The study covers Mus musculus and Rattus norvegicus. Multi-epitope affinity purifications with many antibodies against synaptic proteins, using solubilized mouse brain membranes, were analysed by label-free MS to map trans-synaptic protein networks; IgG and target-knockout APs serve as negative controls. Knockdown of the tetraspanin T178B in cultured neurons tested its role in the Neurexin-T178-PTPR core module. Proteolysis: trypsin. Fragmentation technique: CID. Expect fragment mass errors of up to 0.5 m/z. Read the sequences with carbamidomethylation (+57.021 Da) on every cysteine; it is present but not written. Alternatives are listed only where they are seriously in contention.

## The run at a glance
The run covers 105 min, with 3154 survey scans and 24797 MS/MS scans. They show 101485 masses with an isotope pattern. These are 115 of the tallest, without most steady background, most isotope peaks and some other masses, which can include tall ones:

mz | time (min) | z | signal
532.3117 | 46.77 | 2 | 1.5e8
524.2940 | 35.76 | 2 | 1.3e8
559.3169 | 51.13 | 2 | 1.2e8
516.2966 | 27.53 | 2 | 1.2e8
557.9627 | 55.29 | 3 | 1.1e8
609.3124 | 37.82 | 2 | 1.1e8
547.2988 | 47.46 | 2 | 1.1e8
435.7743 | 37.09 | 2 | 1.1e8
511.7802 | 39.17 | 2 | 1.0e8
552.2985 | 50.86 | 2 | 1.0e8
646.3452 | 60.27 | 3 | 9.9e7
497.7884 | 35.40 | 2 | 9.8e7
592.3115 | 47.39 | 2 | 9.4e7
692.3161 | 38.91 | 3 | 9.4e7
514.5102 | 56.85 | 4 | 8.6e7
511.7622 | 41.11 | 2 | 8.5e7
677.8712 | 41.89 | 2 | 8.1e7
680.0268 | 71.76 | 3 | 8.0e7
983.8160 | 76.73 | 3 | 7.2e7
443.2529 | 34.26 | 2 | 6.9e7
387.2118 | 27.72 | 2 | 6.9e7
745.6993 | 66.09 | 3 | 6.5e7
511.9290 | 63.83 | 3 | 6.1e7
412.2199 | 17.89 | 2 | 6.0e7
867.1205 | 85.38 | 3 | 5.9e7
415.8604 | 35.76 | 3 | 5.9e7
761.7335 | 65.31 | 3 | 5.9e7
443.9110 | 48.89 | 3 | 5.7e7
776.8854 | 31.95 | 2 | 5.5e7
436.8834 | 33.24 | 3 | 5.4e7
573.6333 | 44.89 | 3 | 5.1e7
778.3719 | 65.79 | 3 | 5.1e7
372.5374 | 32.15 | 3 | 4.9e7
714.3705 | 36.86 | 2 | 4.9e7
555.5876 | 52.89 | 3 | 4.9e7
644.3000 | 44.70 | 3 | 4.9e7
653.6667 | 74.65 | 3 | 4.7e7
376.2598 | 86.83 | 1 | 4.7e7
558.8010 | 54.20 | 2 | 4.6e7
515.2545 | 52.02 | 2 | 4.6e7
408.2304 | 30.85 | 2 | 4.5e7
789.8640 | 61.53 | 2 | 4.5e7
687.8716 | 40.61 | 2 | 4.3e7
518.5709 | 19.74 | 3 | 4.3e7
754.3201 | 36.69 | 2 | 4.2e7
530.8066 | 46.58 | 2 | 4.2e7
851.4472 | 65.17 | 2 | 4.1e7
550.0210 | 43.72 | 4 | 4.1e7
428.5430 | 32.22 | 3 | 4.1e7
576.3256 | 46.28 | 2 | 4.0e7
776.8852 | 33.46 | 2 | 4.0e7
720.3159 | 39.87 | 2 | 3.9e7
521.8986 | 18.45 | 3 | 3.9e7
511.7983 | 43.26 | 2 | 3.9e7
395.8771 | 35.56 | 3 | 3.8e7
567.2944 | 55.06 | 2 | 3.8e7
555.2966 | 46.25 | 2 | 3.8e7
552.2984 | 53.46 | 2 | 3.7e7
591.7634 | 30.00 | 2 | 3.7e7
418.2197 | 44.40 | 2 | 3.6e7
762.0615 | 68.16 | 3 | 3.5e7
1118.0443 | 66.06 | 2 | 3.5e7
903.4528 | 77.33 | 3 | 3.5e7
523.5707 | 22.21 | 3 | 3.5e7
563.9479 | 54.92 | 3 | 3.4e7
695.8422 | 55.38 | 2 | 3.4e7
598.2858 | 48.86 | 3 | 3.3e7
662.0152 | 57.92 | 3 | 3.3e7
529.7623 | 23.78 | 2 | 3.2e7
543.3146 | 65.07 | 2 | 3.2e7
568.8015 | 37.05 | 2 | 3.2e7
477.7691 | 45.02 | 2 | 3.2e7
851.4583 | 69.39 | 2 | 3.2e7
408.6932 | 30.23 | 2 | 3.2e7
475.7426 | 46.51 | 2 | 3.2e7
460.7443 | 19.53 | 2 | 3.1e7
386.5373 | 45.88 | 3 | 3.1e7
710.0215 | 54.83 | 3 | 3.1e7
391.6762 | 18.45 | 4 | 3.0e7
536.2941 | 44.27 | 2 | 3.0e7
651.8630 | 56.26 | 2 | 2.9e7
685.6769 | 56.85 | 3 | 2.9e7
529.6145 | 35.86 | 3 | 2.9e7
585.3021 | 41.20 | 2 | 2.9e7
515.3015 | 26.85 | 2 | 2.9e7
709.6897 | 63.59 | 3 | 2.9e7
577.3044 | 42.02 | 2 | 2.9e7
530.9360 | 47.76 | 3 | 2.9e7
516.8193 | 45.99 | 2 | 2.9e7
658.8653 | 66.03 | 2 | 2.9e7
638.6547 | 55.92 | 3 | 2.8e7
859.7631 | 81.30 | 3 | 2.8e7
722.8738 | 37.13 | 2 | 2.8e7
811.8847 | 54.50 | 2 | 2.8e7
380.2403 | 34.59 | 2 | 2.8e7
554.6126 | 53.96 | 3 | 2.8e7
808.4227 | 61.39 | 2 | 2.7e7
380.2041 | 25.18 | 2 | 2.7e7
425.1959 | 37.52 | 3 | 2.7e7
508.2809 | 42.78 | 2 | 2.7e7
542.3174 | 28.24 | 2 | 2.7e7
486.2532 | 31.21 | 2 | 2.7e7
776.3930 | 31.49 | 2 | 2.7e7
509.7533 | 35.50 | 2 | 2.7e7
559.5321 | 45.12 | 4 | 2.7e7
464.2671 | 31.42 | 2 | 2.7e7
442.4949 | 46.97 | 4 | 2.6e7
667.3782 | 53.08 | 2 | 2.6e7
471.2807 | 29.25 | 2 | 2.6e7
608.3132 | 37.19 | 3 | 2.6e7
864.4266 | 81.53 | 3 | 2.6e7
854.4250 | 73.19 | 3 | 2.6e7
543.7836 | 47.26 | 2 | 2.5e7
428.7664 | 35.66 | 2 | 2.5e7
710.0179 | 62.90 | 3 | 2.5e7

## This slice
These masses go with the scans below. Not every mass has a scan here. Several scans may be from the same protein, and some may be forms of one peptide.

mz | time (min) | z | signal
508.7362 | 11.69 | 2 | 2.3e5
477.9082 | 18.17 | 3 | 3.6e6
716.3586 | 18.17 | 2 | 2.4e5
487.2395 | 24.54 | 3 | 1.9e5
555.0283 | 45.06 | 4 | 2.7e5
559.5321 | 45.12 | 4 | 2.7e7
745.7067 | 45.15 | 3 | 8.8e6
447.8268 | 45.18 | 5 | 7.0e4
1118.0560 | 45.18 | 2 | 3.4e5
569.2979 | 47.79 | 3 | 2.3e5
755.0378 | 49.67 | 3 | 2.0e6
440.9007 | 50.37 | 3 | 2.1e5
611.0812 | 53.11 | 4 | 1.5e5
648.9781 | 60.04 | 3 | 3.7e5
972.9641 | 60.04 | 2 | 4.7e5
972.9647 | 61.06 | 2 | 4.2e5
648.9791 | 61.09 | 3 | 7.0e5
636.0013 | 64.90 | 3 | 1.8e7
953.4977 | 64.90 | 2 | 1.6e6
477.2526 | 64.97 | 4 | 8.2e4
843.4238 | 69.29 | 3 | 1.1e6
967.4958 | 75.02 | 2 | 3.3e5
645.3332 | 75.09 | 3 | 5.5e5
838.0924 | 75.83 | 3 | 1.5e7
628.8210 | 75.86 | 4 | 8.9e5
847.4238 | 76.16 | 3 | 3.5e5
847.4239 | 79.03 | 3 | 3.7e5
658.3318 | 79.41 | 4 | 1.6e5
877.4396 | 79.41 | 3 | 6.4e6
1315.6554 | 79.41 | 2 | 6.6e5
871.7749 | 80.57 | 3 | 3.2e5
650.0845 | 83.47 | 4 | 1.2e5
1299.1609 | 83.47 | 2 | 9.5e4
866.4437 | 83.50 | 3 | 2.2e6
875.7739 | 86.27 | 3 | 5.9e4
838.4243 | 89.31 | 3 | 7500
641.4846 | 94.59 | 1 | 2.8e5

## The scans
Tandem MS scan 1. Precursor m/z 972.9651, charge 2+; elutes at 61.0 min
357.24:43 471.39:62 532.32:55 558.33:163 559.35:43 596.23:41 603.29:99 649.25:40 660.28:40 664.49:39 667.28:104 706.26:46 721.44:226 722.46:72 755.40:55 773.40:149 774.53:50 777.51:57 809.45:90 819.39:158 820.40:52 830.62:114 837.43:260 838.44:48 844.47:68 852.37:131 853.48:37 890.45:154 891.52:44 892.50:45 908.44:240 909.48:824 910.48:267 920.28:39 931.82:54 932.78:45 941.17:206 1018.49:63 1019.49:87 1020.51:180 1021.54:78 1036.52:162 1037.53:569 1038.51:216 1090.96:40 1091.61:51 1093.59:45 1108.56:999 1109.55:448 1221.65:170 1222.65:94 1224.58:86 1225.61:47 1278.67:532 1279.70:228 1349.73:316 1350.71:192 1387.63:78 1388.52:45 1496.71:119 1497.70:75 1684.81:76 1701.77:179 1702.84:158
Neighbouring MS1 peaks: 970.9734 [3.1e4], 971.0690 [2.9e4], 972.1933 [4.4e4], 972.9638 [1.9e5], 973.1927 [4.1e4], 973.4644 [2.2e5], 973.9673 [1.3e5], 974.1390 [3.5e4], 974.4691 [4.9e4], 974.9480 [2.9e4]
Interpreted peaks:
357.24	y3 +LPK
471.39	y4 +N
558.33	y5 +S
721.44	y6 +Y
852.37	y7 +M
909.48	y8 +G
1037.53	y9 +Q
1108.56	y10 +A
1221.65	y11 +L
1278.67	y12 +G
1349.73	y13 +A
1496.71	y14 +M[Oxidation]
830.62	y15^2 +Y
596.23	b5
667.28	b6 +A
837.43	b8 +GL
908.44	b9 +A
1036.52	b10 +Q
1093.59	b11 +G
1224.58	b12 +M
1387.63	b13 +Y
1701.77	b16 +SNL
892.50	y8-17
1020.51	y9-17
1091.61	y10-17
649.25	b6-18
706.26	b7-18
819.39	b8-18
890.45	b9-18
1018.49	b10-18
1684.81	b16-17
809.45	a8
1019.49	b10-17 or y9-18
559.35	y5+i
722.46	y6+i
838.44	b8+i
853.48	y7+i
910.48	y8+i
1021.54	y9-17+i
1038.51	y9+i
1109.55	y10+i
1222.65	y11+i
1225.61	b12+i
1279.70	y12+i
1350.71	y13+i
1388.52	b13+i
1497.70	y14+i
1702.84	b16+i
Top candidate: GDLYM[Oxidation]AGLAQGMYSNLPK (near certain, 99%)

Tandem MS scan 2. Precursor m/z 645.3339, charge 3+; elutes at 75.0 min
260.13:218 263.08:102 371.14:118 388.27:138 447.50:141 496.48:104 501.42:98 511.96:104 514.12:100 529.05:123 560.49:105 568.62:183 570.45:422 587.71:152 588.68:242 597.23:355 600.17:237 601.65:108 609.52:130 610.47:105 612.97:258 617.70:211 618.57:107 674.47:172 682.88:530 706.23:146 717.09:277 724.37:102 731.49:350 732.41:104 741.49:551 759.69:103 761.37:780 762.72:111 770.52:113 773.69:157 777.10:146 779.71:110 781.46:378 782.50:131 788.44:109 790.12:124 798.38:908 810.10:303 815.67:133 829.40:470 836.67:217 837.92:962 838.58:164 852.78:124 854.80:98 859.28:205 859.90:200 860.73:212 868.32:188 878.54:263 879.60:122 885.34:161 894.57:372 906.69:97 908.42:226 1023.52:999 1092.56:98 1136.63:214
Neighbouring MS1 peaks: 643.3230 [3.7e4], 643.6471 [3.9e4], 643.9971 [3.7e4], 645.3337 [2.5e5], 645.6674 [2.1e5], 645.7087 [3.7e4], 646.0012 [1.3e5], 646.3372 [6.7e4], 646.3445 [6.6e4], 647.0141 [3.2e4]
Interpreted peaks:
260.13	y2 +IK
570.45	y5 +PNV
741.49	y7 +NG
798.38	y8 +G
514.12	y10^2 +DL
761.37	b6
908.42	b7 +F
1023.52	b8 +D
1136.63	b9 +L
597.23	b10^2 +G
682.88	b12^2 +NG
731.49	b13^2 +P
788.44	b14^2 +N
837.92	b15^2 +V
894.57	b16^2 +I
Top candidate: [Formyl]-GYIHYVFDLGNGPNVIK (likely, 65%)

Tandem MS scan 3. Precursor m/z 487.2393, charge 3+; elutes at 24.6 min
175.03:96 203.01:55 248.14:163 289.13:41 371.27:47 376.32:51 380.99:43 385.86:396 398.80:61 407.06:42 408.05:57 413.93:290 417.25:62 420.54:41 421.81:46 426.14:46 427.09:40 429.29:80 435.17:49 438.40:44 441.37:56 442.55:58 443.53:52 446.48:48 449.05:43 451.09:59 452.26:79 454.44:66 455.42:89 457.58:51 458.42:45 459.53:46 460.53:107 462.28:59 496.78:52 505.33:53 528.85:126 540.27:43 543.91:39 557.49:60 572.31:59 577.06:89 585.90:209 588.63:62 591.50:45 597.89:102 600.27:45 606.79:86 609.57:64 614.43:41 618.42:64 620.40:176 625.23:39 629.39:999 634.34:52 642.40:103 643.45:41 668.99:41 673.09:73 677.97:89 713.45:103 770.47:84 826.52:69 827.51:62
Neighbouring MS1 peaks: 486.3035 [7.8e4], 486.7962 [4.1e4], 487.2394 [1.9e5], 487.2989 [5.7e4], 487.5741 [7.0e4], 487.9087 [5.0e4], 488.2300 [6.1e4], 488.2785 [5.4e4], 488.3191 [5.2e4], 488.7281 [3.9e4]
Interpreted peaks:
248.14	y2 +TK
462.28	y4 +VD
618.42	y5 +K[Formyl]
528.85	y9^2
585.90	y10^2 +N
629.39	y11^2 +S
673.09	y12^2 +S
505.33	b5
642.40	b6 +H
606.79	b11^2
713.45	y6-18
577.06	y10-18^2
620.40	y11-18^2
597.89	b11-18^2
175.03	a2
643.45	b6+i
Top candidate: DSSNTHSLK[Formyl]VDTK (likely, 70%) / DSSNTHS[Formyl]LKVDTK (long shot, 15%)
The site of the modification is ambiguous.

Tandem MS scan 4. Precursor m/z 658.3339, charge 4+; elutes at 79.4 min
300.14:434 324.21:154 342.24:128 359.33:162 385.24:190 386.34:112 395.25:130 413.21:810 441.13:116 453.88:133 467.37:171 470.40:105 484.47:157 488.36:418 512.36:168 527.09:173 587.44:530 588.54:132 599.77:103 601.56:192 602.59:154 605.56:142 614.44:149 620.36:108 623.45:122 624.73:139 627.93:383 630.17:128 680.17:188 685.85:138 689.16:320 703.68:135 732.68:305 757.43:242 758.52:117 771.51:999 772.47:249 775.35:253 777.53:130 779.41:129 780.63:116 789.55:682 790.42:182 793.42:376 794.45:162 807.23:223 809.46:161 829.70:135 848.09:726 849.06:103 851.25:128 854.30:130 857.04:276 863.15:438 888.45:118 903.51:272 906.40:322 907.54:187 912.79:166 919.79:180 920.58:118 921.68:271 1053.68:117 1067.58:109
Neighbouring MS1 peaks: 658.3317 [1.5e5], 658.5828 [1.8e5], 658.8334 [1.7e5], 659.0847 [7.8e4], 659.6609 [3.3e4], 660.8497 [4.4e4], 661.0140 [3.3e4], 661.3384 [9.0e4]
Interpreted peaks:
359.33	y3 +LVK
488.36	y4 +E
587.44	y5 +V
771.51	y7 +IA
689.16	y13^2
732.68	y14^2 +S
789.55	y15^2 +N
863.15	y16^2 +F
919.79	y17^2 +L
793.42	b8
906.40	b9 +L
627.93	b12^2 +FNS
857.04	b17^2
342.24	y3-17
775.35	b8-18
888.45	b9-18
848.09	b17-18^2
588.54	y5+i
772.47	y7+i
794.45	b8+i
907.54	b9+i
Top candidate: TTSADGFILFNSGDGNDFIAVELVK (very likely, 90%)

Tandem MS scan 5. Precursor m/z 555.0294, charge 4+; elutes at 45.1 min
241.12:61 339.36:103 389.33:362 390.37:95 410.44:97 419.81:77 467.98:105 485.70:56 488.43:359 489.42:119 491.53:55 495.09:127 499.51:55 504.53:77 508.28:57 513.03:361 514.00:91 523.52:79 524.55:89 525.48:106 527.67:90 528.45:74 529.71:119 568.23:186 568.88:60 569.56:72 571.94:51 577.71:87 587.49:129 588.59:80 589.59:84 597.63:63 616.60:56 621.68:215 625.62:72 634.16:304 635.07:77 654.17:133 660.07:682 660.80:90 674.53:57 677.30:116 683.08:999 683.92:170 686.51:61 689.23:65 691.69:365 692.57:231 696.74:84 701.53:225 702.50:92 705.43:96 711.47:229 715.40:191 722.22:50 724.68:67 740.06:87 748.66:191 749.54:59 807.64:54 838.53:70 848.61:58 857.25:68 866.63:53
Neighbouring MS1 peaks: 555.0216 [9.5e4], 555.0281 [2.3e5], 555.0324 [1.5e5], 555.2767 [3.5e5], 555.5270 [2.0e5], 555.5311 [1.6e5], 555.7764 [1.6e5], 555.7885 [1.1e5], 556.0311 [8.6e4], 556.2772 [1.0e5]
Interpreted peaks:
389.33	y3 +ITR
488.43	y4 +V
587.49	y5 +V
701.53	y6 +N
838.53	y7 +H
513.03	y8^2 +W
634.16	y10^2 +NQ
691.69	y11^2 +D
748.66	y12^2 +N
621.68	y15^3 +RPL
683.08	y17^3 +SD[Dehydrated]
597.63	b11^2
241.12	b3-18
705.43	b7-17
524.55	b10-18^2
390.37	y3+i
489.42	y4+i
702.50	y6+i
Top candidate: GNSD[Dehydrated]RPLNDNQWHNVVITR (toss-up, 50%) / GNS[Dehydrated]DRPLNDNQWHNVVITR (long shot, 35%)
The site of the modification is ambiguous.

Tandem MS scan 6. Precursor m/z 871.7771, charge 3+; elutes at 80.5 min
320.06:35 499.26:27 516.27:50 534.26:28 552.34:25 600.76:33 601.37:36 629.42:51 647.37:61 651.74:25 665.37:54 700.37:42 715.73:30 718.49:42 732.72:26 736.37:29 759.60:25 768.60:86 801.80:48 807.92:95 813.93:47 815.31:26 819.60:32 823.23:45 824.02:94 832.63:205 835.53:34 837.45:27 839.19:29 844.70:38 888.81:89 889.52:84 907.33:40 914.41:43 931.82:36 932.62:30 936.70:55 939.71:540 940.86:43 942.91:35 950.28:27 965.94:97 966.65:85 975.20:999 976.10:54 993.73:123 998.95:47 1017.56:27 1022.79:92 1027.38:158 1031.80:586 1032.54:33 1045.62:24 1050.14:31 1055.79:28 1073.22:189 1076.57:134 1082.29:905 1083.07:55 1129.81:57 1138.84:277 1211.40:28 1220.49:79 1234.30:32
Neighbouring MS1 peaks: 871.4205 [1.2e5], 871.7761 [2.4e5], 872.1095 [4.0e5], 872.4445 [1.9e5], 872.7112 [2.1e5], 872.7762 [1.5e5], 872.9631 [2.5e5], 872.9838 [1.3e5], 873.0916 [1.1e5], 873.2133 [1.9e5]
Interpreted peaks:
966.65	y7
768.60	y12^2
832.63	y13^2 +Q
888.81	y14^2 +L
939.71	y15^2 +T
975.20	y16^2 +A
1031.80	y17^2 +L
1082.29	y18^2 +T
1138.84	y19^2 +L
665.37	b6
736.37	b7 +A
837.45	b8 +T
1234.30	b21^2
965.94	y16-18^2
1073.22	y18-18^2
807.92	y20-18^3
534.26	b5-18
647.37	b6-18
1022.79	y17-18^2 or b18^2
Top candidate: SSYLTLATLQAYTSM[Oxidation]HLFFQFK (near certain, 99%)

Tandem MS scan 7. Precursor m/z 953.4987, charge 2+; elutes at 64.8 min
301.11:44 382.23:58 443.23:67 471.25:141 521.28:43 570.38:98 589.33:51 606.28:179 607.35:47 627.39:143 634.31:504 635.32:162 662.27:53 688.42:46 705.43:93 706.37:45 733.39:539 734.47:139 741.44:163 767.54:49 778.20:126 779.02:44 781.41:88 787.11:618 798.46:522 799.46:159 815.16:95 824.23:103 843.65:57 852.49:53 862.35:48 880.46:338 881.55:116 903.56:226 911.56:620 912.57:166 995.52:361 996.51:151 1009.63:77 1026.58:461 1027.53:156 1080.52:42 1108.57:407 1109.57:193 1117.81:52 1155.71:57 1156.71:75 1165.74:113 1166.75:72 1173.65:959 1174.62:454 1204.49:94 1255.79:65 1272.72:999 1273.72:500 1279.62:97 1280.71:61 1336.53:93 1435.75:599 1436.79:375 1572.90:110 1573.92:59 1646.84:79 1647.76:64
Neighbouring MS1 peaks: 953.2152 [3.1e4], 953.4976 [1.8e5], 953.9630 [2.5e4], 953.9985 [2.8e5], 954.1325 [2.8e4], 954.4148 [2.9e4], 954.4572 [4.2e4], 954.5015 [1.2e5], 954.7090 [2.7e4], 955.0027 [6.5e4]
Interpreted peaks:
570.38	y5
627.39	y6 +G
741.44	y7 +N
798.46	y8 +G
911.56	y9 +L
1026.58	y10 +D
1173.65	y11 +F
1272.72	y12 +V
1435.75	y13 +Y
1572.90	y14 +H
787.11	y14^2
843.65	y15^2 +I
471.25	b4
634.31	b5 +Y
733.39	b6 +V
880.46	b7 +F
995.52	b8 +D
1108.57	b9 +L
1165.74	b10 +G
1279.62	b11 +N
1336.53	b12 +G
1646.84	b15 +PNV
781.41	y8-17
1009.63	y10-17
1155.71	y11-18
1156.71	y11-17
1255.79	y12-17
862.35	b7-18
443.23	a4
606.28	a5
705.43	a6
852.49	a7
1080.52	a9
635.32	b5+i
734.47	b6+i
799.46	y8+i
881.55	b7+i
912.57	y9+i
996.51	b8+i
1027.53	y10+i
1109.57	b9+i
1166.75	b10+i
1174.62	y11+i
1273.72	y12+i
1280.71	b11+i
1436.79	y13+i
1573.92	y14+i
1647.76	b15+i
Top candidate: GYIHYVFDLGNGPNVIK (near certain, 99%)

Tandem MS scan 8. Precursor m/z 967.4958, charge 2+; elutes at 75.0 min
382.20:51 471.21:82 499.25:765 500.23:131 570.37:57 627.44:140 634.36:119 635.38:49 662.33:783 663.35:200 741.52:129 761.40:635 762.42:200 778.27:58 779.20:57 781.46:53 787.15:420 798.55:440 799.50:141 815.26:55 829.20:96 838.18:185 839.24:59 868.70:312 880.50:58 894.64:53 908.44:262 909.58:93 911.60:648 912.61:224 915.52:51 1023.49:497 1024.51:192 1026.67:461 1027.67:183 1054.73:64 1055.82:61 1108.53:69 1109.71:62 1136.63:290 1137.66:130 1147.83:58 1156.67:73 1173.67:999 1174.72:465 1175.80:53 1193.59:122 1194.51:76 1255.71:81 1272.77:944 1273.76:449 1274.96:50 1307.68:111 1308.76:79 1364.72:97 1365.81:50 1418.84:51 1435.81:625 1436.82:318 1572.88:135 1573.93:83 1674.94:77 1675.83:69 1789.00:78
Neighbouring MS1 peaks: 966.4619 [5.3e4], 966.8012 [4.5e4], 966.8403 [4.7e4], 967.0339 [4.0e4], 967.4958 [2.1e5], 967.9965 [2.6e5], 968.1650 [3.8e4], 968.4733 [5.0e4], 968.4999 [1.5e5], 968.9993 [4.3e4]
Relative to scan 7, the neutral mass is about 27.99 Da heavier. Shared peaks include that scan's y8, y9, y10, y11, y12, y13, y14 and y14^2. Moved by the same mass: scan 7's b4 to 499.25, b5 to 662.33, b6 to 761.40, b7 to 908.44, b8 to 1023.49.
Interpreted peaks:
570.37	y5
627.44	y6 +G
741.52	y7 +N
798.55	y8 +G
911.60	y9 +L
1026.67	y10 +D
1173.67	y11 +F
1272.77	y12 +V
1435.81	y13 +Y
1572.88	y14 +H
787.15	y14^2
499.25	b4
662.33	b5 +Y
761.40	b6 +V
908.44	b7 +F
1023.49	b8 +D
1136.63	b9 +L
1193.59	b10 +G
1307.68	b11 +N
1364.72	b12 +G
1674.94	b15 +PNV
838.18	b15^2
781.46	y8-17
1156.67	y11-17
1255.71	y12-17
1418.84	y13-17
471.21	a4
634.36	a5
880.50	a7
1108.53	a9
500.23	b4+i
663.35	b5+i
762.42	b6+i
799.50	y8+i
909.58	b7+i
912.61	y9+i
1024.51	b8+i
1027.67	y10+i
1137.66	b9+i
1174.72	y11+i
1194.51	b10+i
1273.76	y12+i
1308.76	b11+i
1365.81	b12+i
1436.82	y13+i
1573.93	y14+i
1675.83	b15+i
Top candidate: [Formyl]-GYIHYVFDLGNGPNVIK (likely, 80%)

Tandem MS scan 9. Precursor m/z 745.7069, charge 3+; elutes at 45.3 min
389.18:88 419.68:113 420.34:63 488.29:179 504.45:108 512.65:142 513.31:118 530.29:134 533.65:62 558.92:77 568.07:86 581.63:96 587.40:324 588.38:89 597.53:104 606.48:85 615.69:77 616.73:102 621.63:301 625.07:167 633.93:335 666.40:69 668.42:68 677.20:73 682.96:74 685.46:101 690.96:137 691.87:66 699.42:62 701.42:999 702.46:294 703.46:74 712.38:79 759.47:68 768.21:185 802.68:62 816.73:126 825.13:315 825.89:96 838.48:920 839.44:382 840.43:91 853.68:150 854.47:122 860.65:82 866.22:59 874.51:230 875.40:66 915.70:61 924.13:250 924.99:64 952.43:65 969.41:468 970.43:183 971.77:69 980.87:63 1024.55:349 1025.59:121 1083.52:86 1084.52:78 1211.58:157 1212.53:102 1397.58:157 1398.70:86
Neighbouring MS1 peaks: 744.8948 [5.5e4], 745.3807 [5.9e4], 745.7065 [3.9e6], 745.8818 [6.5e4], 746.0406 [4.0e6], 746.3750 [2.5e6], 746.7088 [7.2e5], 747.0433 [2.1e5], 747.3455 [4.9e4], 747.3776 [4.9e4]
Interpreted peaks:
389.18	y3 +ITR
488.29	y4 +V
587.40	y5 +V
701.42	y6 +N
838.48	y7 +H
1024.55	y8 +W
633.93	y10^2 +NQ
853.68	y14^2
621.63	y15^3 +R
530.29	b5
969.41	b9
1083.52	b10 +N
1211.58	b11 +Q
606.48	b11^2
1397.58	b12 +W
699.42	b12^2
768.21	b13^2 +H
825.13	b14^2 +N
874.51	b15^2 +V
924.13	b16^2 +V
625.07	y10-18^2
952.43	b9-17
712.38	a7
588.38	y5+i
702.46	y6+i
839.44	y7+i
970.43	b9+i
1025.59	y8+i
1212.53	b11+i
1398.70	b12+i
Top candidate: GNSDRPLNDNQWHNVVITR (near certain, 99%)

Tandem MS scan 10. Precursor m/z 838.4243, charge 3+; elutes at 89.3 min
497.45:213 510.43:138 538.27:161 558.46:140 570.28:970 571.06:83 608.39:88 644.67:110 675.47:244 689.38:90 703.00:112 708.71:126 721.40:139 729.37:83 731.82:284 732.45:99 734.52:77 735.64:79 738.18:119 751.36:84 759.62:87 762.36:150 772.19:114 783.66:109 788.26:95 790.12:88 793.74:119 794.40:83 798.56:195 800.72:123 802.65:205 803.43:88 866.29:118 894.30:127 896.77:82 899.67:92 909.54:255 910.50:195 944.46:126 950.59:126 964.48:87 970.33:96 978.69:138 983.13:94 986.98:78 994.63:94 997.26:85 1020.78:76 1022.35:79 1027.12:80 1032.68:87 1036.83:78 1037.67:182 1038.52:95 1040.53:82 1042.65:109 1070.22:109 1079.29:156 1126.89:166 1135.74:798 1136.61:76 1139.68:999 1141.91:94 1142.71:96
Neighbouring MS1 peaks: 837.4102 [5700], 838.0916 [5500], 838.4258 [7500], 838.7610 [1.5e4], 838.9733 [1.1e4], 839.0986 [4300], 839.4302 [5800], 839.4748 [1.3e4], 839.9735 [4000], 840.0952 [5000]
Interpreted peaks:
558.46	y5
721.40	y6 +Y
909.54	y8 +GM
1037.67	y9 +Q
675.47	y13^2
1032.68	b9
703.00	b13^2
802.65	b15^2 +AQ
896.77	b17^2 +GM
1038.52	y9+i
Top candidate: NLDLKGDLYMAGLAQGMYSNLPK selected as M+1 (long shot, 35%) / N[Deamidated]LDLKGDLYMAGLAQGMYSNLPK (long shot, 25%) / NLDLKGDLYMAGLAQ[Deamidated]GMYSNLPK (long shot, 20%)

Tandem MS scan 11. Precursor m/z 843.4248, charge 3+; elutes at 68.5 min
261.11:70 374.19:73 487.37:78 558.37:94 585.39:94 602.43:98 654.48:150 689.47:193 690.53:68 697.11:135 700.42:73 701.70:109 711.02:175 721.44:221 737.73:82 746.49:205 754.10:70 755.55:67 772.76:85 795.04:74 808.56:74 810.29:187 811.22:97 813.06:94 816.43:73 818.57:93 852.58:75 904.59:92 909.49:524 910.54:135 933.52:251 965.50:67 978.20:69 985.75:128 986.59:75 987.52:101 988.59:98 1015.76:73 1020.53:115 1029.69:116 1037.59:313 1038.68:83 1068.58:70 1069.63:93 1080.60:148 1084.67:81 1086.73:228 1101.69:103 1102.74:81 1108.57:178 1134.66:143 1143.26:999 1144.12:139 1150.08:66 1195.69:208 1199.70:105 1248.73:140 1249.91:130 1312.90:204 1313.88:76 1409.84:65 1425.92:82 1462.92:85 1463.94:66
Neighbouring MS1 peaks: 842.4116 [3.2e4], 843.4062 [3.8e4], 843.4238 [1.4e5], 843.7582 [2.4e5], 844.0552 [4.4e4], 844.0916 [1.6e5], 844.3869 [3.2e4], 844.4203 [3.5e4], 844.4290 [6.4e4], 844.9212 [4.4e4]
Against scan 1, this peptide measures about 583.34 Da heavier. Shared peaks include scan 1's y5, y6, y8, y9 and y10.
Interpreted peaks:
558.37	y5
721.44	y6 +Y
909.49	y8 +GM
1037.59	y9 +Q
1108.57	y10 +A
654.48	b12^2
711.02	b13^2 +L
746.49	b14^2 +A
810.29	b15^2 +Q
904.59	b17^2 +GM
1029.69	b19^2 +YS
1086.73	b20^2 +N
1143.26	b21^2 +L
602.43	y11-18^2
1084.67	y20-18^2
1020.53	y9-17 or b19-18^2
910.54	y8+i
1038.68	y9+i
Top candidate: NLDLKGDLYM[Oxidation]AGLAQGMYSNLPK (very likely, 90%)

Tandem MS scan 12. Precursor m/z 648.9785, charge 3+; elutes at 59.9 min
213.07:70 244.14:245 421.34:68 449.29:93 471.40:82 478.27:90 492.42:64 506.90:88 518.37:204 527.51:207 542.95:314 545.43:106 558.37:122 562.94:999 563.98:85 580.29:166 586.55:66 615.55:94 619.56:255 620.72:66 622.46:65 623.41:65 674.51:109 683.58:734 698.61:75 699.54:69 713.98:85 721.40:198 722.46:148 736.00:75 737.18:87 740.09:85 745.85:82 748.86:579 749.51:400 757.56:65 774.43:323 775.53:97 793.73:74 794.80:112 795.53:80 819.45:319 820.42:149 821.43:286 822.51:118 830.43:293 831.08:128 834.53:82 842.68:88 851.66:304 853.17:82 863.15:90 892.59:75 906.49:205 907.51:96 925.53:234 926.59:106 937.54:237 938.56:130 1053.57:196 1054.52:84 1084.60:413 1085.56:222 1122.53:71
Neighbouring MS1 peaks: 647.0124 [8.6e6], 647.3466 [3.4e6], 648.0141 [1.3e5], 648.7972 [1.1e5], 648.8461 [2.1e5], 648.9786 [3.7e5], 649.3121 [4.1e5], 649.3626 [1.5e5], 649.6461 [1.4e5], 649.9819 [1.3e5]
The same neutral mass as scan 1, at another charge. A modification may sit on another residue here, which would move the fragments between the two sites. The peaks in common include that scan's y4, y5, y6 and y15^2.
Interpreted peaks:
244.14	y2 +PK
471.40	y4 +NL
558.37	y5 +S
721.40	y6 +Y
925.53	y8 +GM[Oxidation]
1053.57	y9 +Q
527.51	y9^2
562.94	y10^2 +A
619.56	y11^2 +L
683.58	y13^2 +AG
748.86	y14^2 +M
830.43	y15^2 +Y
449.29	b4
580.29	b5 +M
821.43	b8 +AGL
892.59	b9 +A
794.80	b15^2
851.66	b16^2 +L
518.37	y9-18^2
674.51	y13-18^2
740.09	y14-18^2
421.34	a4
822.51	b8+i
926.59	y8+i
1054.52	y9+i
Top candidate: GDLYMAGLAQGM[Oxidation]YSNLPK (near certain, 99%)

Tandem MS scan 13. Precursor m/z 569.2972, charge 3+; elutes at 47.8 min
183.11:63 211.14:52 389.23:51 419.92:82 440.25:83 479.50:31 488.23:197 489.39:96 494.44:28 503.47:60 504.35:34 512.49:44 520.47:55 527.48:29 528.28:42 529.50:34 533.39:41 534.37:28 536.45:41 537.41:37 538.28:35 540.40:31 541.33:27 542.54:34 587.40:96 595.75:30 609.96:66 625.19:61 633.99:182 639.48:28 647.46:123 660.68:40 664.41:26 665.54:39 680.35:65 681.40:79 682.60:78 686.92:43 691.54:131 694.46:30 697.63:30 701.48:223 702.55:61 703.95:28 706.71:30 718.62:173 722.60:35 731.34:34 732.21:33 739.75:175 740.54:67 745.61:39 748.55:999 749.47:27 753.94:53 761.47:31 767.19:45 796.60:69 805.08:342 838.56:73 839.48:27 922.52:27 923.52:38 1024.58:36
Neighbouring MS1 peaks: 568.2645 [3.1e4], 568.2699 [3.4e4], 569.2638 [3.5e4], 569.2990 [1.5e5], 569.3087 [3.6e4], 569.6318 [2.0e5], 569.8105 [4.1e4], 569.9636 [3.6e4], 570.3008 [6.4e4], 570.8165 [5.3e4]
Compared with scan 9, the neutral mass is about 529.23 Da lighter. The peaks in common include that scan's y3, y4, y5, y6, y7, y8 and y10^2. Moved by the same mass, divided by the ion's charge: that scan's b9 to 440.25 (b4 here), b15^2 to 609.96 (b10^2 here).
Interpreted peaks:
389.23	y3 +ITR
488.23	y4 +V
587.40	y5 +V
701.48	y6 +N
838.56	y7 +H
419.92	y7^2
1024.58	y8 +W
633.99	y10^2 +NQ
691.54	y11^2 +D
748.55	y12^2 +N
805.08	y13^2 +L
211.14	b2 +PL
440.25	b4 +ND
609.96	b10^2
739.75	y12-18^2 or y12-17^2
702.55	y6+i
839.48	y7+i
Top candidate: PLNDNQWHNVVITR (near certain, 99%)

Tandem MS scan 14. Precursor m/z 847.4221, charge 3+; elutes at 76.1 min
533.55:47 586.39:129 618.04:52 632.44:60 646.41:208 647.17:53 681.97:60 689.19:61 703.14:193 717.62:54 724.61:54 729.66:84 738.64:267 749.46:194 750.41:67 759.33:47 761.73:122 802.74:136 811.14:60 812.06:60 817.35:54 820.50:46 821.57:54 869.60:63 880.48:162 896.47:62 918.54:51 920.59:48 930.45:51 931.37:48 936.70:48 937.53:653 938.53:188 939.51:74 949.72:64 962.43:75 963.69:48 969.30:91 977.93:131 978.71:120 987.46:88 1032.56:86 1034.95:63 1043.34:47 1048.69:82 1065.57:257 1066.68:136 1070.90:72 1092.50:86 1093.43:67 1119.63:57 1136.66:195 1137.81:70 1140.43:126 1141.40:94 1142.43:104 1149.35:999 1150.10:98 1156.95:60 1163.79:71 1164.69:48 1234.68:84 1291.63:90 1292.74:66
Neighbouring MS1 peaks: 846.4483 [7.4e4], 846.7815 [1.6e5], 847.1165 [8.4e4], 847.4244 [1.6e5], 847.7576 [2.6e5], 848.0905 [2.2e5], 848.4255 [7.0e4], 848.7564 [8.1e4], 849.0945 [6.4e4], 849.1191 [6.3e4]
Interpreted peaks:
586.39	y5
749.46	y6 +Y
880.48	y7 +M
937.53	y8 +G
1065.57	y9 +Q
1136.66	y10 +A
869.60	b8
1032.56	b9 +Y
1163.79	b10 +M
1234.68	b11 +A
618.04	b11^2
1291.63	b12 +G
646.41	b12^2
703.14	b13^2 +L
738.64	b14^2 +A
802.74	b15^2 +Q
896.47	b17^2 +GM
977.93	b18^2 +Y
1092.50	b20^2 +S[Formyl]N
1149.35	b21^2 +L
729.66	b14-18^2
750.41	y6+i
938.53	y8+i
1066.68	y9+i
1137.81	y10+i
1164.69	b10+i
1292.74	b12+i
Top candidate: NLDLKGDLYMAGLAQGMYS[Formyl]NLPK (very likely, 85%)

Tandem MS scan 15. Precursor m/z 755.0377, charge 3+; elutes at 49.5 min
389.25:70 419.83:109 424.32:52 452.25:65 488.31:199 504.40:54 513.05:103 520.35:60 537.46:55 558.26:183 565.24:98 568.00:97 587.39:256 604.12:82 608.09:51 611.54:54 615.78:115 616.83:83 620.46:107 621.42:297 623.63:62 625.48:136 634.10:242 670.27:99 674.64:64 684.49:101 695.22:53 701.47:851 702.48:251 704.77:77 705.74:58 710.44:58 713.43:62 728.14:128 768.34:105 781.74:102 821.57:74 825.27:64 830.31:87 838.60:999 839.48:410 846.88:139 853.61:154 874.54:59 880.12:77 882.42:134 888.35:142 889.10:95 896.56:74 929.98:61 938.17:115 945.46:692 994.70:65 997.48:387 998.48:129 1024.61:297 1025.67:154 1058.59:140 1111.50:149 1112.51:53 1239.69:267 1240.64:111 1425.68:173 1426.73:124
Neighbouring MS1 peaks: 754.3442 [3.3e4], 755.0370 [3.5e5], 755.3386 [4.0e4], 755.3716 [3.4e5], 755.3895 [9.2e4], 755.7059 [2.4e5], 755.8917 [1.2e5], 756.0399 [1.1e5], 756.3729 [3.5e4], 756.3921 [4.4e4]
Interpreted peaks:
389.25	y3 +ITR
488.31	y4 +V
587.39	y5 +V
701.47	y6 +N
838.60	y7 +H
419.83	y7^2
1024.61	y8 +W
513.05	y8^2
634.10	y10^2 +NQ
853.61	y14^2
621.42	y15^3 +R
558.26	b5
768.34	b7 +PL
882.42	b8 +N
997.48	b9 +D
1111.50	b10 +N
1239.69	b11 +Q
620.46	b11^2
1425.68	b12 +W
713.43	b12^2
781.74	b13^2 +H
888.35	b15^2 +NV
938.17	b16^2 +V
994.70	b17^2 +I
684.49	y6-17
821.57	y7-17
568.00	y9-18^2
611.54	b11-18^2
702.48	y6+i
839.48	y7+i
998.48	b9+i
1025.67	y8+i
1112.51	b10+i
1240.64	b11+i
1426.73	b12+i
Top candidate: [Formyl]-GNSDRPLNDNQWHNVVITR (toss-up, 45%) / GNS[Formyl]DRPLNDNQWHNVVITR (long shot, 25%)
The site of the modification is ambiguous.

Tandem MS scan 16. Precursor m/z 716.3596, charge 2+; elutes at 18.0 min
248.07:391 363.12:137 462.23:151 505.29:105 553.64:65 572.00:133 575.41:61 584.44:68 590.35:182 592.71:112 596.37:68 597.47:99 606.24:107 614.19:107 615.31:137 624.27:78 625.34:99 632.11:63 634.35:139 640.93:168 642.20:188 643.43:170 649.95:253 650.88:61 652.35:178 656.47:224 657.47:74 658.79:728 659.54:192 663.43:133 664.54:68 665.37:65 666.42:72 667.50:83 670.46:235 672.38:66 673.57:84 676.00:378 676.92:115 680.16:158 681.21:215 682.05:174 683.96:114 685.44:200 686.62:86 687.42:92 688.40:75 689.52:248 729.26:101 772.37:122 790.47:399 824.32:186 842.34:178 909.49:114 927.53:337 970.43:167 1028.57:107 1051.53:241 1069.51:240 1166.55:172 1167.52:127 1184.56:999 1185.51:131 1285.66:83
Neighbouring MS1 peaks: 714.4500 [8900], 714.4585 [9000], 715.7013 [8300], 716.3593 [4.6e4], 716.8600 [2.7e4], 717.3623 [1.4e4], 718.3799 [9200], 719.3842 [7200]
Interpreted peaks:
248.07	y2 +TK
363.12	y3 +D
462.23	y4 +V
590.35	y5 +K
790.47	y7 +SL
927.53	y8 +H
1028.57	y9 +T
572.00	y10^2 +N
615.31	y11^2 +S
658.79	y12^2 +S
505.29	b5
642.20	b6 +H
729.26	b7 +S
842.34	b8 +L
970.43	b9 +K
1069.51	b10 +V
1184.56	b11 +D
1285.66	b12 +T
685.44	y6-18
909.49	y8-18
624.27	b6-18
824.32	b8-18
1051.53	b10-18
1166.55	b11-18
614.19	a6
686.62	y6-18+i
1185.51	b11+i
Top candidate: DSSNTHSLKVDTK (near certain, 99%)

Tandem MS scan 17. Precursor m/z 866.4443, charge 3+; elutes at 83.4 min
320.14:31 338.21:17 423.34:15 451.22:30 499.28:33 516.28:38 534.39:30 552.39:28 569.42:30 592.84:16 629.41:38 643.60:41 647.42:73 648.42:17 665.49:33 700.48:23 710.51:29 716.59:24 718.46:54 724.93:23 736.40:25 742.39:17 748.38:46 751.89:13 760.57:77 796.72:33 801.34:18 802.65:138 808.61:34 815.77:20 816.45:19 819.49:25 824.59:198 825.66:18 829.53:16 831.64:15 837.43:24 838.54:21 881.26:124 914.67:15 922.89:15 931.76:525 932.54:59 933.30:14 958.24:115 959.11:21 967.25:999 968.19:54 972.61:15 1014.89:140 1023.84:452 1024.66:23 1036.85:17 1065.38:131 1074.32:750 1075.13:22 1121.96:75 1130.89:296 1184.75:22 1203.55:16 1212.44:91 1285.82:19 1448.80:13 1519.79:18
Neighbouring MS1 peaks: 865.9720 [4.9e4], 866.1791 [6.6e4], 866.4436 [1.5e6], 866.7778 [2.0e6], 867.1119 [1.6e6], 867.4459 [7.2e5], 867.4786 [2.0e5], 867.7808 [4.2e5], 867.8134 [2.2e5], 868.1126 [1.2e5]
Relative to scan 6, the neutral mass is about 16.00 Da lighter. Shared peaks include that scan's b6, b7 and b8. Moved by the same mass, divided by the ion's charge: scan 6's y12^2 to 760.57, y13^2 to 824.59, y14^2 to 881.26, y15^2 to 931.76, y16^2 to 967.25.
Interpreted peaks:
569.42	y4
1184.75	y9
643.60	y10^2 +T
724.93	y11^2 +Y
1519.79	y12 +A
760.57	y12^2
824.59	y13^2 +Q
881.26	y14^2 +L
931.76	y15^2 +T
967.25	y16^2 +A
1023.84	y17^2 +L
1074.32	y18^2 +T
1130.89	y19^2 +L
1212.44	y20^2 +Y
451.22	b4
665.49	b6 +TL
736.40	b7 +A
837.43	b8 +T
958.24	y16-18^2
802.65	y20-18^3
320.14	b3-18
534.39	b5-18
647.42	b6-18
718.46	b7-18
819.49	b8-18
1014.89	b18^2 or y17-18^2
1065.38	y18-18^2 or y18-17^2
648.42	b6-18+i
Top candidate: SSYLTLATLQAYTSMHLFFQFK (near certain, 99%)

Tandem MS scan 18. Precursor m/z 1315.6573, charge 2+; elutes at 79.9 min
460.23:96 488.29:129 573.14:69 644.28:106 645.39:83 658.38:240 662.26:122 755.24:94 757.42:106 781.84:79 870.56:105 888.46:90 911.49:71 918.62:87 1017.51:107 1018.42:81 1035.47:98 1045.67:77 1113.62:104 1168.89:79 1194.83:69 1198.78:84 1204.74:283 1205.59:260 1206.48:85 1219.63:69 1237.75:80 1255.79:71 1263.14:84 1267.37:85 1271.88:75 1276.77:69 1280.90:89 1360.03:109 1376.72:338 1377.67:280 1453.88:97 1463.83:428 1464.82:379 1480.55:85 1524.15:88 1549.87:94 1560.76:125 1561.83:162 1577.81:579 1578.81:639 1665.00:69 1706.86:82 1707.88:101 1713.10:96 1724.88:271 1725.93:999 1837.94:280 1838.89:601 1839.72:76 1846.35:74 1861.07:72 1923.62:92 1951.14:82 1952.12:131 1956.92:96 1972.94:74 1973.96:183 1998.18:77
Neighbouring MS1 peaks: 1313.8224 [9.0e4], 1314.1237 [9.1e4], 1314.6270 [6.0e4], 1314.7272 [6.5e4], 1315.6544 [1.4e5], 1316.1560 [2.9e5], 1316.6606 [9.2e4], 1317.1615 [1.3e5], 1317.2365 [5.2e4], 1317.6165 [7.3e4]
Interpreted peaks:
488.29	y4
658.38	y6 +AV
918.62	y8 +FI
1204.74	y11 +GND
1376.72	y13 +GD
1463.83	y14 +S
1577.81	y15 +N
1724.88	y16 +F
1837.94	y17 +L
1951.14	y18 +I
1972.94	b19
1560.76	y15-17
1706.86	y16-18
1707.88	y16-17
662.26	b7-18
888.46	b9-18
1035.47	b10-18
1205.59	y11+i
1377.67	y13+i
1464.82	y14+i
1578.81	y15+i
Top candidate: TTSADGFILFNSGDGNDFIAVELVK (very likely, 90%)

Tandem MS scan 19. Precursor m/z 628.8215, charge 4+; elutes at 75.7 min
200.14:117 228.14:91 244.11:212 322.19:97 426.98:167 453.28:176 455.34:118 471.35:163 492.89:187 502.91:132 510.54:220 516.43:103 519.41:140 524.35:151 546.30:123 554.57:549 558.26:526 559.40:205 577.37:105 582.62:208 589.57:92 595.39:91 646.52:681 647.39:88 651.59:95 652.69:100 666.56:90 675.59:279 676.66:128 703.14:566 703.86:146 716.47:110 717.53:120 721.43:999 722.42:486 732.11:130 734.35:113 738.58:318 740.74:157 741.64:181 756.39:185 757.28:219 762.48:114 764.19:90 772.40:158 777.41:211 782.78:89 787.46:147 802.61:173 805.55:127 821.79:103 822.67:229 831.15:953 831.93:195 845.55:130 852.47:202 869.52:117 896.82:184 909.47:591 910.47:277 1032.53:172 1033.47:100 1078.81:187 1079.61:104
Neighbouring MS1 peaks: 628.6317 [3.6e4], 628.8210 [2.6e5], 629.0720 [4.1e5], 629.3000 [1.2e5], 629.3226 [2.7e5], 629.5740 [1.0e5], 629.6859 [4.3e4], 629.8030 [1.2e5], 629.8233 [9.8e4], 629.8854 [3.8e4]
Against scan 11, this peptide measures about 16.00 Da lighter. Shared peaks include scan 11's y5, y6 and y8. Shifted by that mass, divided by the ion's charge: scan 11's b12^2 to 646.52, b13^2 to 703.14, b14^2 to 738.58, b15^2 to 802.61, b20^2 to 1078.81.
Interpreted peaks:
244.11	y2 +PK
471.35	y4 +NL
558.26	y5 +S
721.43	y6 +Y
852.47	y7 +M
909.47	y8 +G
455.34	y8^2
519.41	y9^2 +Q
675.59	y13^2
228.14	b2 +NL
756.39	b7
869.52	b8 +L
1032.53	b9 +Y
646.52	b12^2 +MAG
703.14	b13^2 +L
738.58	b14^2 +A
802.61	b15^2 +Q
831.15	b16^2 +G
1078.81	b20^2
453.28	y4-18
200.14	a2
559.40	y5+i
722.42	y6+i
910.47	y8+i
1033.47	b9+i
Top candidate: NLDLKGDLYMAGLAQGMYSNLPK (near certain, 99%)

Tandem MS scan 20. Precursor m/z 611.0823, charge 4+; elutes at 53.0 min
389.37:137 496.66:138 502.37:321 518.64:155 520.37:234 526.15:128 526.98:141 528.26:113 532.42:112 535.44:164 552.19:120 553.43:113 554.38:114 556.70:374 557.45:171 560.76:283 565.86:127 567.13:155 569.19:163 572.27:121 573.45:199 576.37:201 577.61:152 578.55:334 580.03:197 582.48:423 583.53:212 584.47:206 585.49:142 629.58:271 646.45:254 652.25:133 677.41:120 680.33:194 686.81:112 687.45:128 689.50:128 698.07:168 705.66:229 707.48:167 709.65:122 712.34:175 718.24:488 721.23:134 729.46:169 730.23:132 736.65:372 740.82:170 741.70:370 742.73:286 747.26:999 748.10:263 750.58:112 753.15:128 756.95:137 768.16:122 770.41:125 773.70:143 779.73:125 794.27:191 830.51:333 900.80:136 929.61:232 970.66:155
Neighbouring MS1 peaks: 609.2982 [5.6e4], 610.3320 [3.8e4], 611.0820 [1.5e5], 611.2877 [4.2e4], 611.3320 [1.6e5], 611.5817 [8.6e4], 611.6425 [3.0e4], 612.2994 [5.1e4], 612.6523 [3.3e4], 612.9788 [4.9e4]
Interpreted peaks:
389.37	y4
502.37	y5 +I
830.51	y8 +TQV
929.61	y9 +V
629.58	y12^2 +TKV
736.65	y14^2 +VD
900.80	y17^2 +SLK
718.24	y20^3 +NTH
747.26	y21^3 +S
535.44	b10^2
707.48	b13^2 +DTK
756.95	b14^2 +V
729.46	y7 or b7
970.66	b9 or b18^2
Top candidate: DSSNTHSLKVDTKVVTQVINGAK (near certain, 99%)

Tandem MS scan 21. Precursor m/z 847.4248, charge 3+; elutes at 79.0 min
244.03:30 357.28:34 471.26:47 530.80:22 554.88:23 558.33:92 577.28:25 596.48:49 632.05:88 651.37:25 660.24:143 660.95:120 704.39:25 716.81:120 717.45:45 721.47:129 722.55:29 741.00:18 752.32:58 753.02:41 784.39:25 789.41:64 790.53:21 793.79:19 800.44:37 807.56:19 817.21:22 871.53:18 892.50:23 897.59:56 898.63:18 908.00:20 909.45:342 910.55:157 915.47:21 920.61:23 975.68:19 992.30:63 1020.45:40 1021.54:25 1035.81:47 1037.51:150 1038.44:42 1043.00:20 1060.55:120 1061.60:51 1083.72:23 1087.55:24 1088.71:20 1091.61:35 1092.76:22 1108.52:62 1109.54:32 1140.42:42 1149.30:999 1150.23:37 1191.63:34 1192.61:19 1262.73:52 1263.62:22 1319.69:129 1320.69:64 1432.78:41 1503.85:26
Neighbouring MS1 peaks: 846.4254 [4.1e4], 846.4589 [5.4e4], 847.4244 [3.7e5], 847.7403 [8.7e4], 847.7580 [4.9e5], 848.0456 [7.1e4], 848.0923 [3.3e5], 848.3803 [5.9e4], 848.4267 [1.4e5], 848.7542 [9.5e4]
Against scan 19, this peptide measures about 28.00 Da heavier. The peaks in common include that scan's y2, y4, y5, y6 and y8. Moved by the same mass, divided by the ion's charge: that scan's b7 to 784.39, b8 to 897.59, b9 to 1060.55, b12^2 to 660.24, b13^2 to 716.81.
Interpreted peaks:
244.03	y2 +PK
357.28	y3 +L
471.26	y4 +N
558.33	y5 +S
721.47	y6 +Y
909.45	y8 +GM
1037.51	y9 +Q
1108.52	y10 +A
554.88	y10^2
784.39	b7
897.59	b8 +L
1060.55	b9 +Y
530.80	b9^2
1191.63	b10 +M
596.48	b10^2
1262.73	b11 +A
632.05	b11^2
1319.69	b12 +G
660.24	b12^2
1432.78	b13 +L
716.81	b13^2
1503.85	b14 +A
752.32	b14^2
1149.30	b21^2
704.39	y6-17
892.50	y8-17
1020.45	y9-17
722.55	y6+i
898.63	b8+i
1021.54	y9-17+i
1038.44	y9+i
1061.60	b9+i
1109.54	y10+i
1192.61	b10+i
1263.62	b11+i
1320.69	b12+i
Top candidate: NLDLK[Formyl]GDLYMAGLAQGMYSNLPK (toss-up, 55%) / [Formyl]-NLDLKGDLYMAGLAQGMYSNLPK (long shot, 25%)
The site of the modification is ambiguous.

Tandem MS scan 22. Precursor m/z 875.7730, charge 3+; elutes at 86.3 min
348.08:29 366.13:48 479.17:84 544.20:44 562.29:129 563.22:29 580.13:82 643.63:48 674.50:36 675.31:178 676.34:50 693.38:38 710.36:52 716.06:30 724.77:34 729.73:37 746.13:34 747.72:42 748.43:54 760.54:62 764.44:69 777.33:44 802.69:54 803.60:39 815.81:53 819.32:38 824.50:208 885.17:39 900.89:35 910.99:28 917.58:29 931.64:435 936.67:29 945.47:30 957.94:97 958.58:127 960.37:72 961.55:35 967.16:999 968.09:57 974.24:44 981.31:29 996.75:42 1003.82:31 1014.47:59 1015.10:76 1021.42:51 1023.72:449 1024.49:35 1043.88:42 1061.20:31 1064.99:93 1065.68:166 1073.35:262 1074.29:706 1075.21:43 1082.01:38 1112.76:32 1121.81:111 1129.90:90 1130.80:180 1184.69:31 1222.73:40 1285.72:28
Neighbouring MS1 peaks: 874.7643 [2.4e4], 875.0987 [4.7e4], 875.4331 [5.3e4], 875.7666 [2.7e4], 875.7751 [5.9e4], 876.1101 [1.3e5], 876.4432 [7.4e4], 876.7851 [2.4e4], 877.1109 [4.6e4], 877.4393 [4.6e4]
Compared with scan 17, the neutral mass is about 27.99 Da heavier. The peaks in common include that scan's y9, y12^2, y13^2, y15^2, y16^2, y17^2, y18^2 and y19^2. Shifted by that mass: scan 17's b4 to 479.17, b6 to 693.38, b7 to 764.44.
Interpreted peaks:
1184.69	y9
1285.72	y10 +T
760.54	y12^2 +AY
824.50	y13^2 +Q
931.64	y15^2 +TL
967.16	y16^2 +A
1023.72	y17^2 +L
1074.29	y18^2 +T
1130.80	y19^2 +L
366.13	b3 +[Formyl]-SSY
479.17	b4 +L
580.13	b5 +T
693.38	b6 +L
764.44	b7 +A
957.94	y16-18^2
1064.99	y18-18^2
1121.81	y19-18^2
348.08	b3-18
562.29	b5-18
675.31	b6-18
563.22	b5-18+i
676.34	b6-18+i
Top candidate: [Formyl]-SSYLTLATLQAYTSMHLFFQFK (likely, 75%) / S[Formyl]SYLTLATLQAYTSMHLFFQFK (long shot, 5%) / SS[Formyl]YLTLATLQAYTSMHLFFQFK (long shot, 5%)
The site of the modification is ambiguous.

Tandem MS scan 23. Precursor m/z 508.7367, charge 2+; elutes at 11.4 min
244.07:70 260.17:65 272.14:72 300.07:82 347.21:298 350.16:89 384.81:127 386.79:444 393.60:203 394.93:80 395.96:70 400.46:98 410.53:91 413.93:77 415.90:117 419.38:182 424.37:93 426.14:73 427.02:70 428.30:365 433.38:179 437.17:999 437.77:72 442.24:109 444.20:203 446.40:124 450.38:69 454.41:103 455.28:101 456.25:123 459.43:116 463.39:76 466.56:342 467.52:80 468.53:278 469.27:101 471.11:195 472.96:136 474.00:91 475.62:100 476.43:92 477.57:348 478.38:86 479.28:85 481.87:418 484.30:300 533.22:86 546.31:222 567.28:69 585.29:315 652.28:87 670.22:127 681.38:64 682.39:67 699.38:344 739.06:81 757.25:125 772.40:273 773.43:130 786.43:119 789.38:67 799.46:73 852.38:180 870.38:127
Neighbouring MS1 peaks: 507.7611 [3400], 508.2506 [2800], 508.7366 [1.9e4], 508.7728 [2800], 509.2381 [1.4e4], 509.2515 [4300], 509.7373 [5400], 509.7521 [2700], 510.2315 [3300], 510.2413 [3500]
Interpreted peaks:
260.17	y2 +LK
347.21	y3 +S
484.30	y4 +H
585.29	y5 +T
699.38	y6 +N
350.16	y6^2
786.43	y7 +S
437.17	y8^2 +S
533.22	b5
670.22	b6 +H
757.25	b7 +S
870.38	b8 +L
567.28	y5-18
681.38	y6-18
682.39	y6-17
300.07	b3-18
652.28	b6-18
852.38	b8-18
Top candidate: [Formyl]-DSSNTHSLK (very likely, 90%)

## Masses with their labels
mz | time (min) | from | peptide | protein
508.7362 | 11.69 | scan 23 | [Formyl]-DSSNTHSLK | Nrxn3
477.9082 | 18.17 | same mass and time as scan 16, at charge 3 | DSSNTHSLKVDTK | Nrxn3
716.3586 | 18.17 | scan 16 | DSSNTHSLKVDTK | Nrxn3
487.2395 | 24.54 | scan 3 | DSSNTHSLK[Formyl]VDTK (site uncertain) | Nrxn3
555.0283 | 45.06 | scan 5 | GNSD[Dehydrated]RPLNDNQWHNVVITR (site uncertain) | Nrxn3
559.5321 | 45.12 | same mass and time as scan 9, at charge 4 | GNSDRPLNDNQWHNVVITR | Nrxn3
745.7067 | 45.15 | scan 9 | GNSDRPLNDNQWHNVVITR | Nrxn3
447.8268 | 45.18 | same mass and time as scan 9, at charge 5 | GNSDRPLNDNQWHNVVITR | Nrxn3
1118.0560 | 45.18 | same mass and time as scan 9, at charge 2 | GNSDRPLNDNQWHNVVITR | Nrxn3
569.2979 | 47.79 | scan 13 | PLNDNQWHNVVITR | Nrxn3
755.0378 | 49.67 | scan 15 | [Formyl]-GNSDRPLNDNQWHNVVITR (only a guess) | Nrxn3, if the peptide is right
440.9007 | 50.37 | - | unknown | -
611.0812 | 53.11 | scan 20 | DSSNTHSLKVDTKVVTQVINGAK | Nrxn3
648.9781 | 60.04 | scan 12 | GDLYMAGLAQGM[Oxidation]YSNLPK | Nrxn3
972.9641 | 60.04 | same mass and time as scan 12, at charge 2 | GDLYMAGLAQGM[Oxidation]YSNLPK | Nrxn3
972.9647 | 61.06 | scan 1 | GDLYM[Oxidation]AGLAQGMYSNLPK | Nrxn3
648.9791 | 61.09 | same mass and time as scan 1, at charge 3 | GDLYM[Oxidation]AGLAQGMYSNLPK | Nrxn3
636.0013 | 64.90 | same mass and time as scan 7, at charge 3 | GYIHYVFDLGNGPNVIK | Nrxn3
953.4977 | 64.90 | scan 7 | GYIHYVFDLGNGPNVIK | Nrxn3
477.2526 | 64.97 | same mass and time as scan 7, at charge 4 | GYIHYVFDLGNGPNVIK | Nrxn3
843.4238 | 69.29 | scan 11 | NLDLKGDLYM[Oxidation]AGLAQGMYSNLPK | Nrxn3
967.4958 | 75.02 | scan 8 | [Formyl]-GYIHYVFDLGNGPNVIK (uncertain) | Nrxn3, if the peptide is right
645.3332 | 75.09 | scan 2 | [Formyl]-GYIHYVFDLGNGPNVIK (uncertain) | Nrxn3, if the peptide is right
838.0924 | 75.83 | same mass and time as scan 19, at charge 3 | NLDLKGDLYMAGLAQGMYSNLPK | Nrxn3
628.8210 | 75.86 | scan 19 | NLDLKGDLYMAGLAQGMYSNLPK | Nrxn3
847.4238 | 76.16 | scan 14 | NLDLKGDLYMAGLAQGMYS[Formyl]NLPK | Nrxn3
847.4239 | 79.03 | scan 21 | NLDLK[Formyl]GDLYMAGLAQGMYSNLPK (uncertain) | Nrxn3, if the peptide is right
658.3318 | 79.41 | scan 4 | TTSADGFILFNSGDGNDFIAVELVK | Nrxn3
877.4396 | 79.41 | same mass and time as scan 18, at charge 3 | TTSADGFILFNSGDGNDFIAVELVK | Nrxn3
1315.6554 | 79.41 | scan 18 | TTSADGFILFNSGDGNDFIAVELVK | Nrxn3
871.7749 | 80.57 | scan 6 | SSYLTLATLQAYTSM[Oxidation]HLFFQFK | Nrxn3
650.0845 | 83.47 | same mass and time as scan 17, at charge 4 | SSYLTLATLQAYTSMHLFFQFK | Nrxn3
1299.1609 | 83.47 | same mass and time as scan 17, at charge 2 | SSYLTLATLQAYTSMHLFFQFK | Nrxn3
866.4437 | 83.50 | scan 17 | SSYLTLATLQAYTSMHLFFQFK | Nrxn3
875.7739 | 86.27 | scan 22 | [Formyl]-SSYLTLATLQAYTSMHLFFQFK (site uncertain) | Nrxn3
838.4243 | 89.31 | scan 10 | NLDLKGDLYMAGLAQGMYSNLPK selected as M+1 (modification uncertain) | Nrxn3
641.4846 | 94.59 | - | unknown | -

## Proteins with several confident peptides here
- Scans 1, 3, 4, 5, 6, 7, 9, 10, 11, 12, 13, 14, 16, 17, 18, 19, 20, 22 and 23: 10 peptides of Neurexin-3 (Nrxn3, Q6P9K9). These scans cover residues 879-1007 of its 1571 residues. Scans 2, 8, 15 and 21 may belong here too.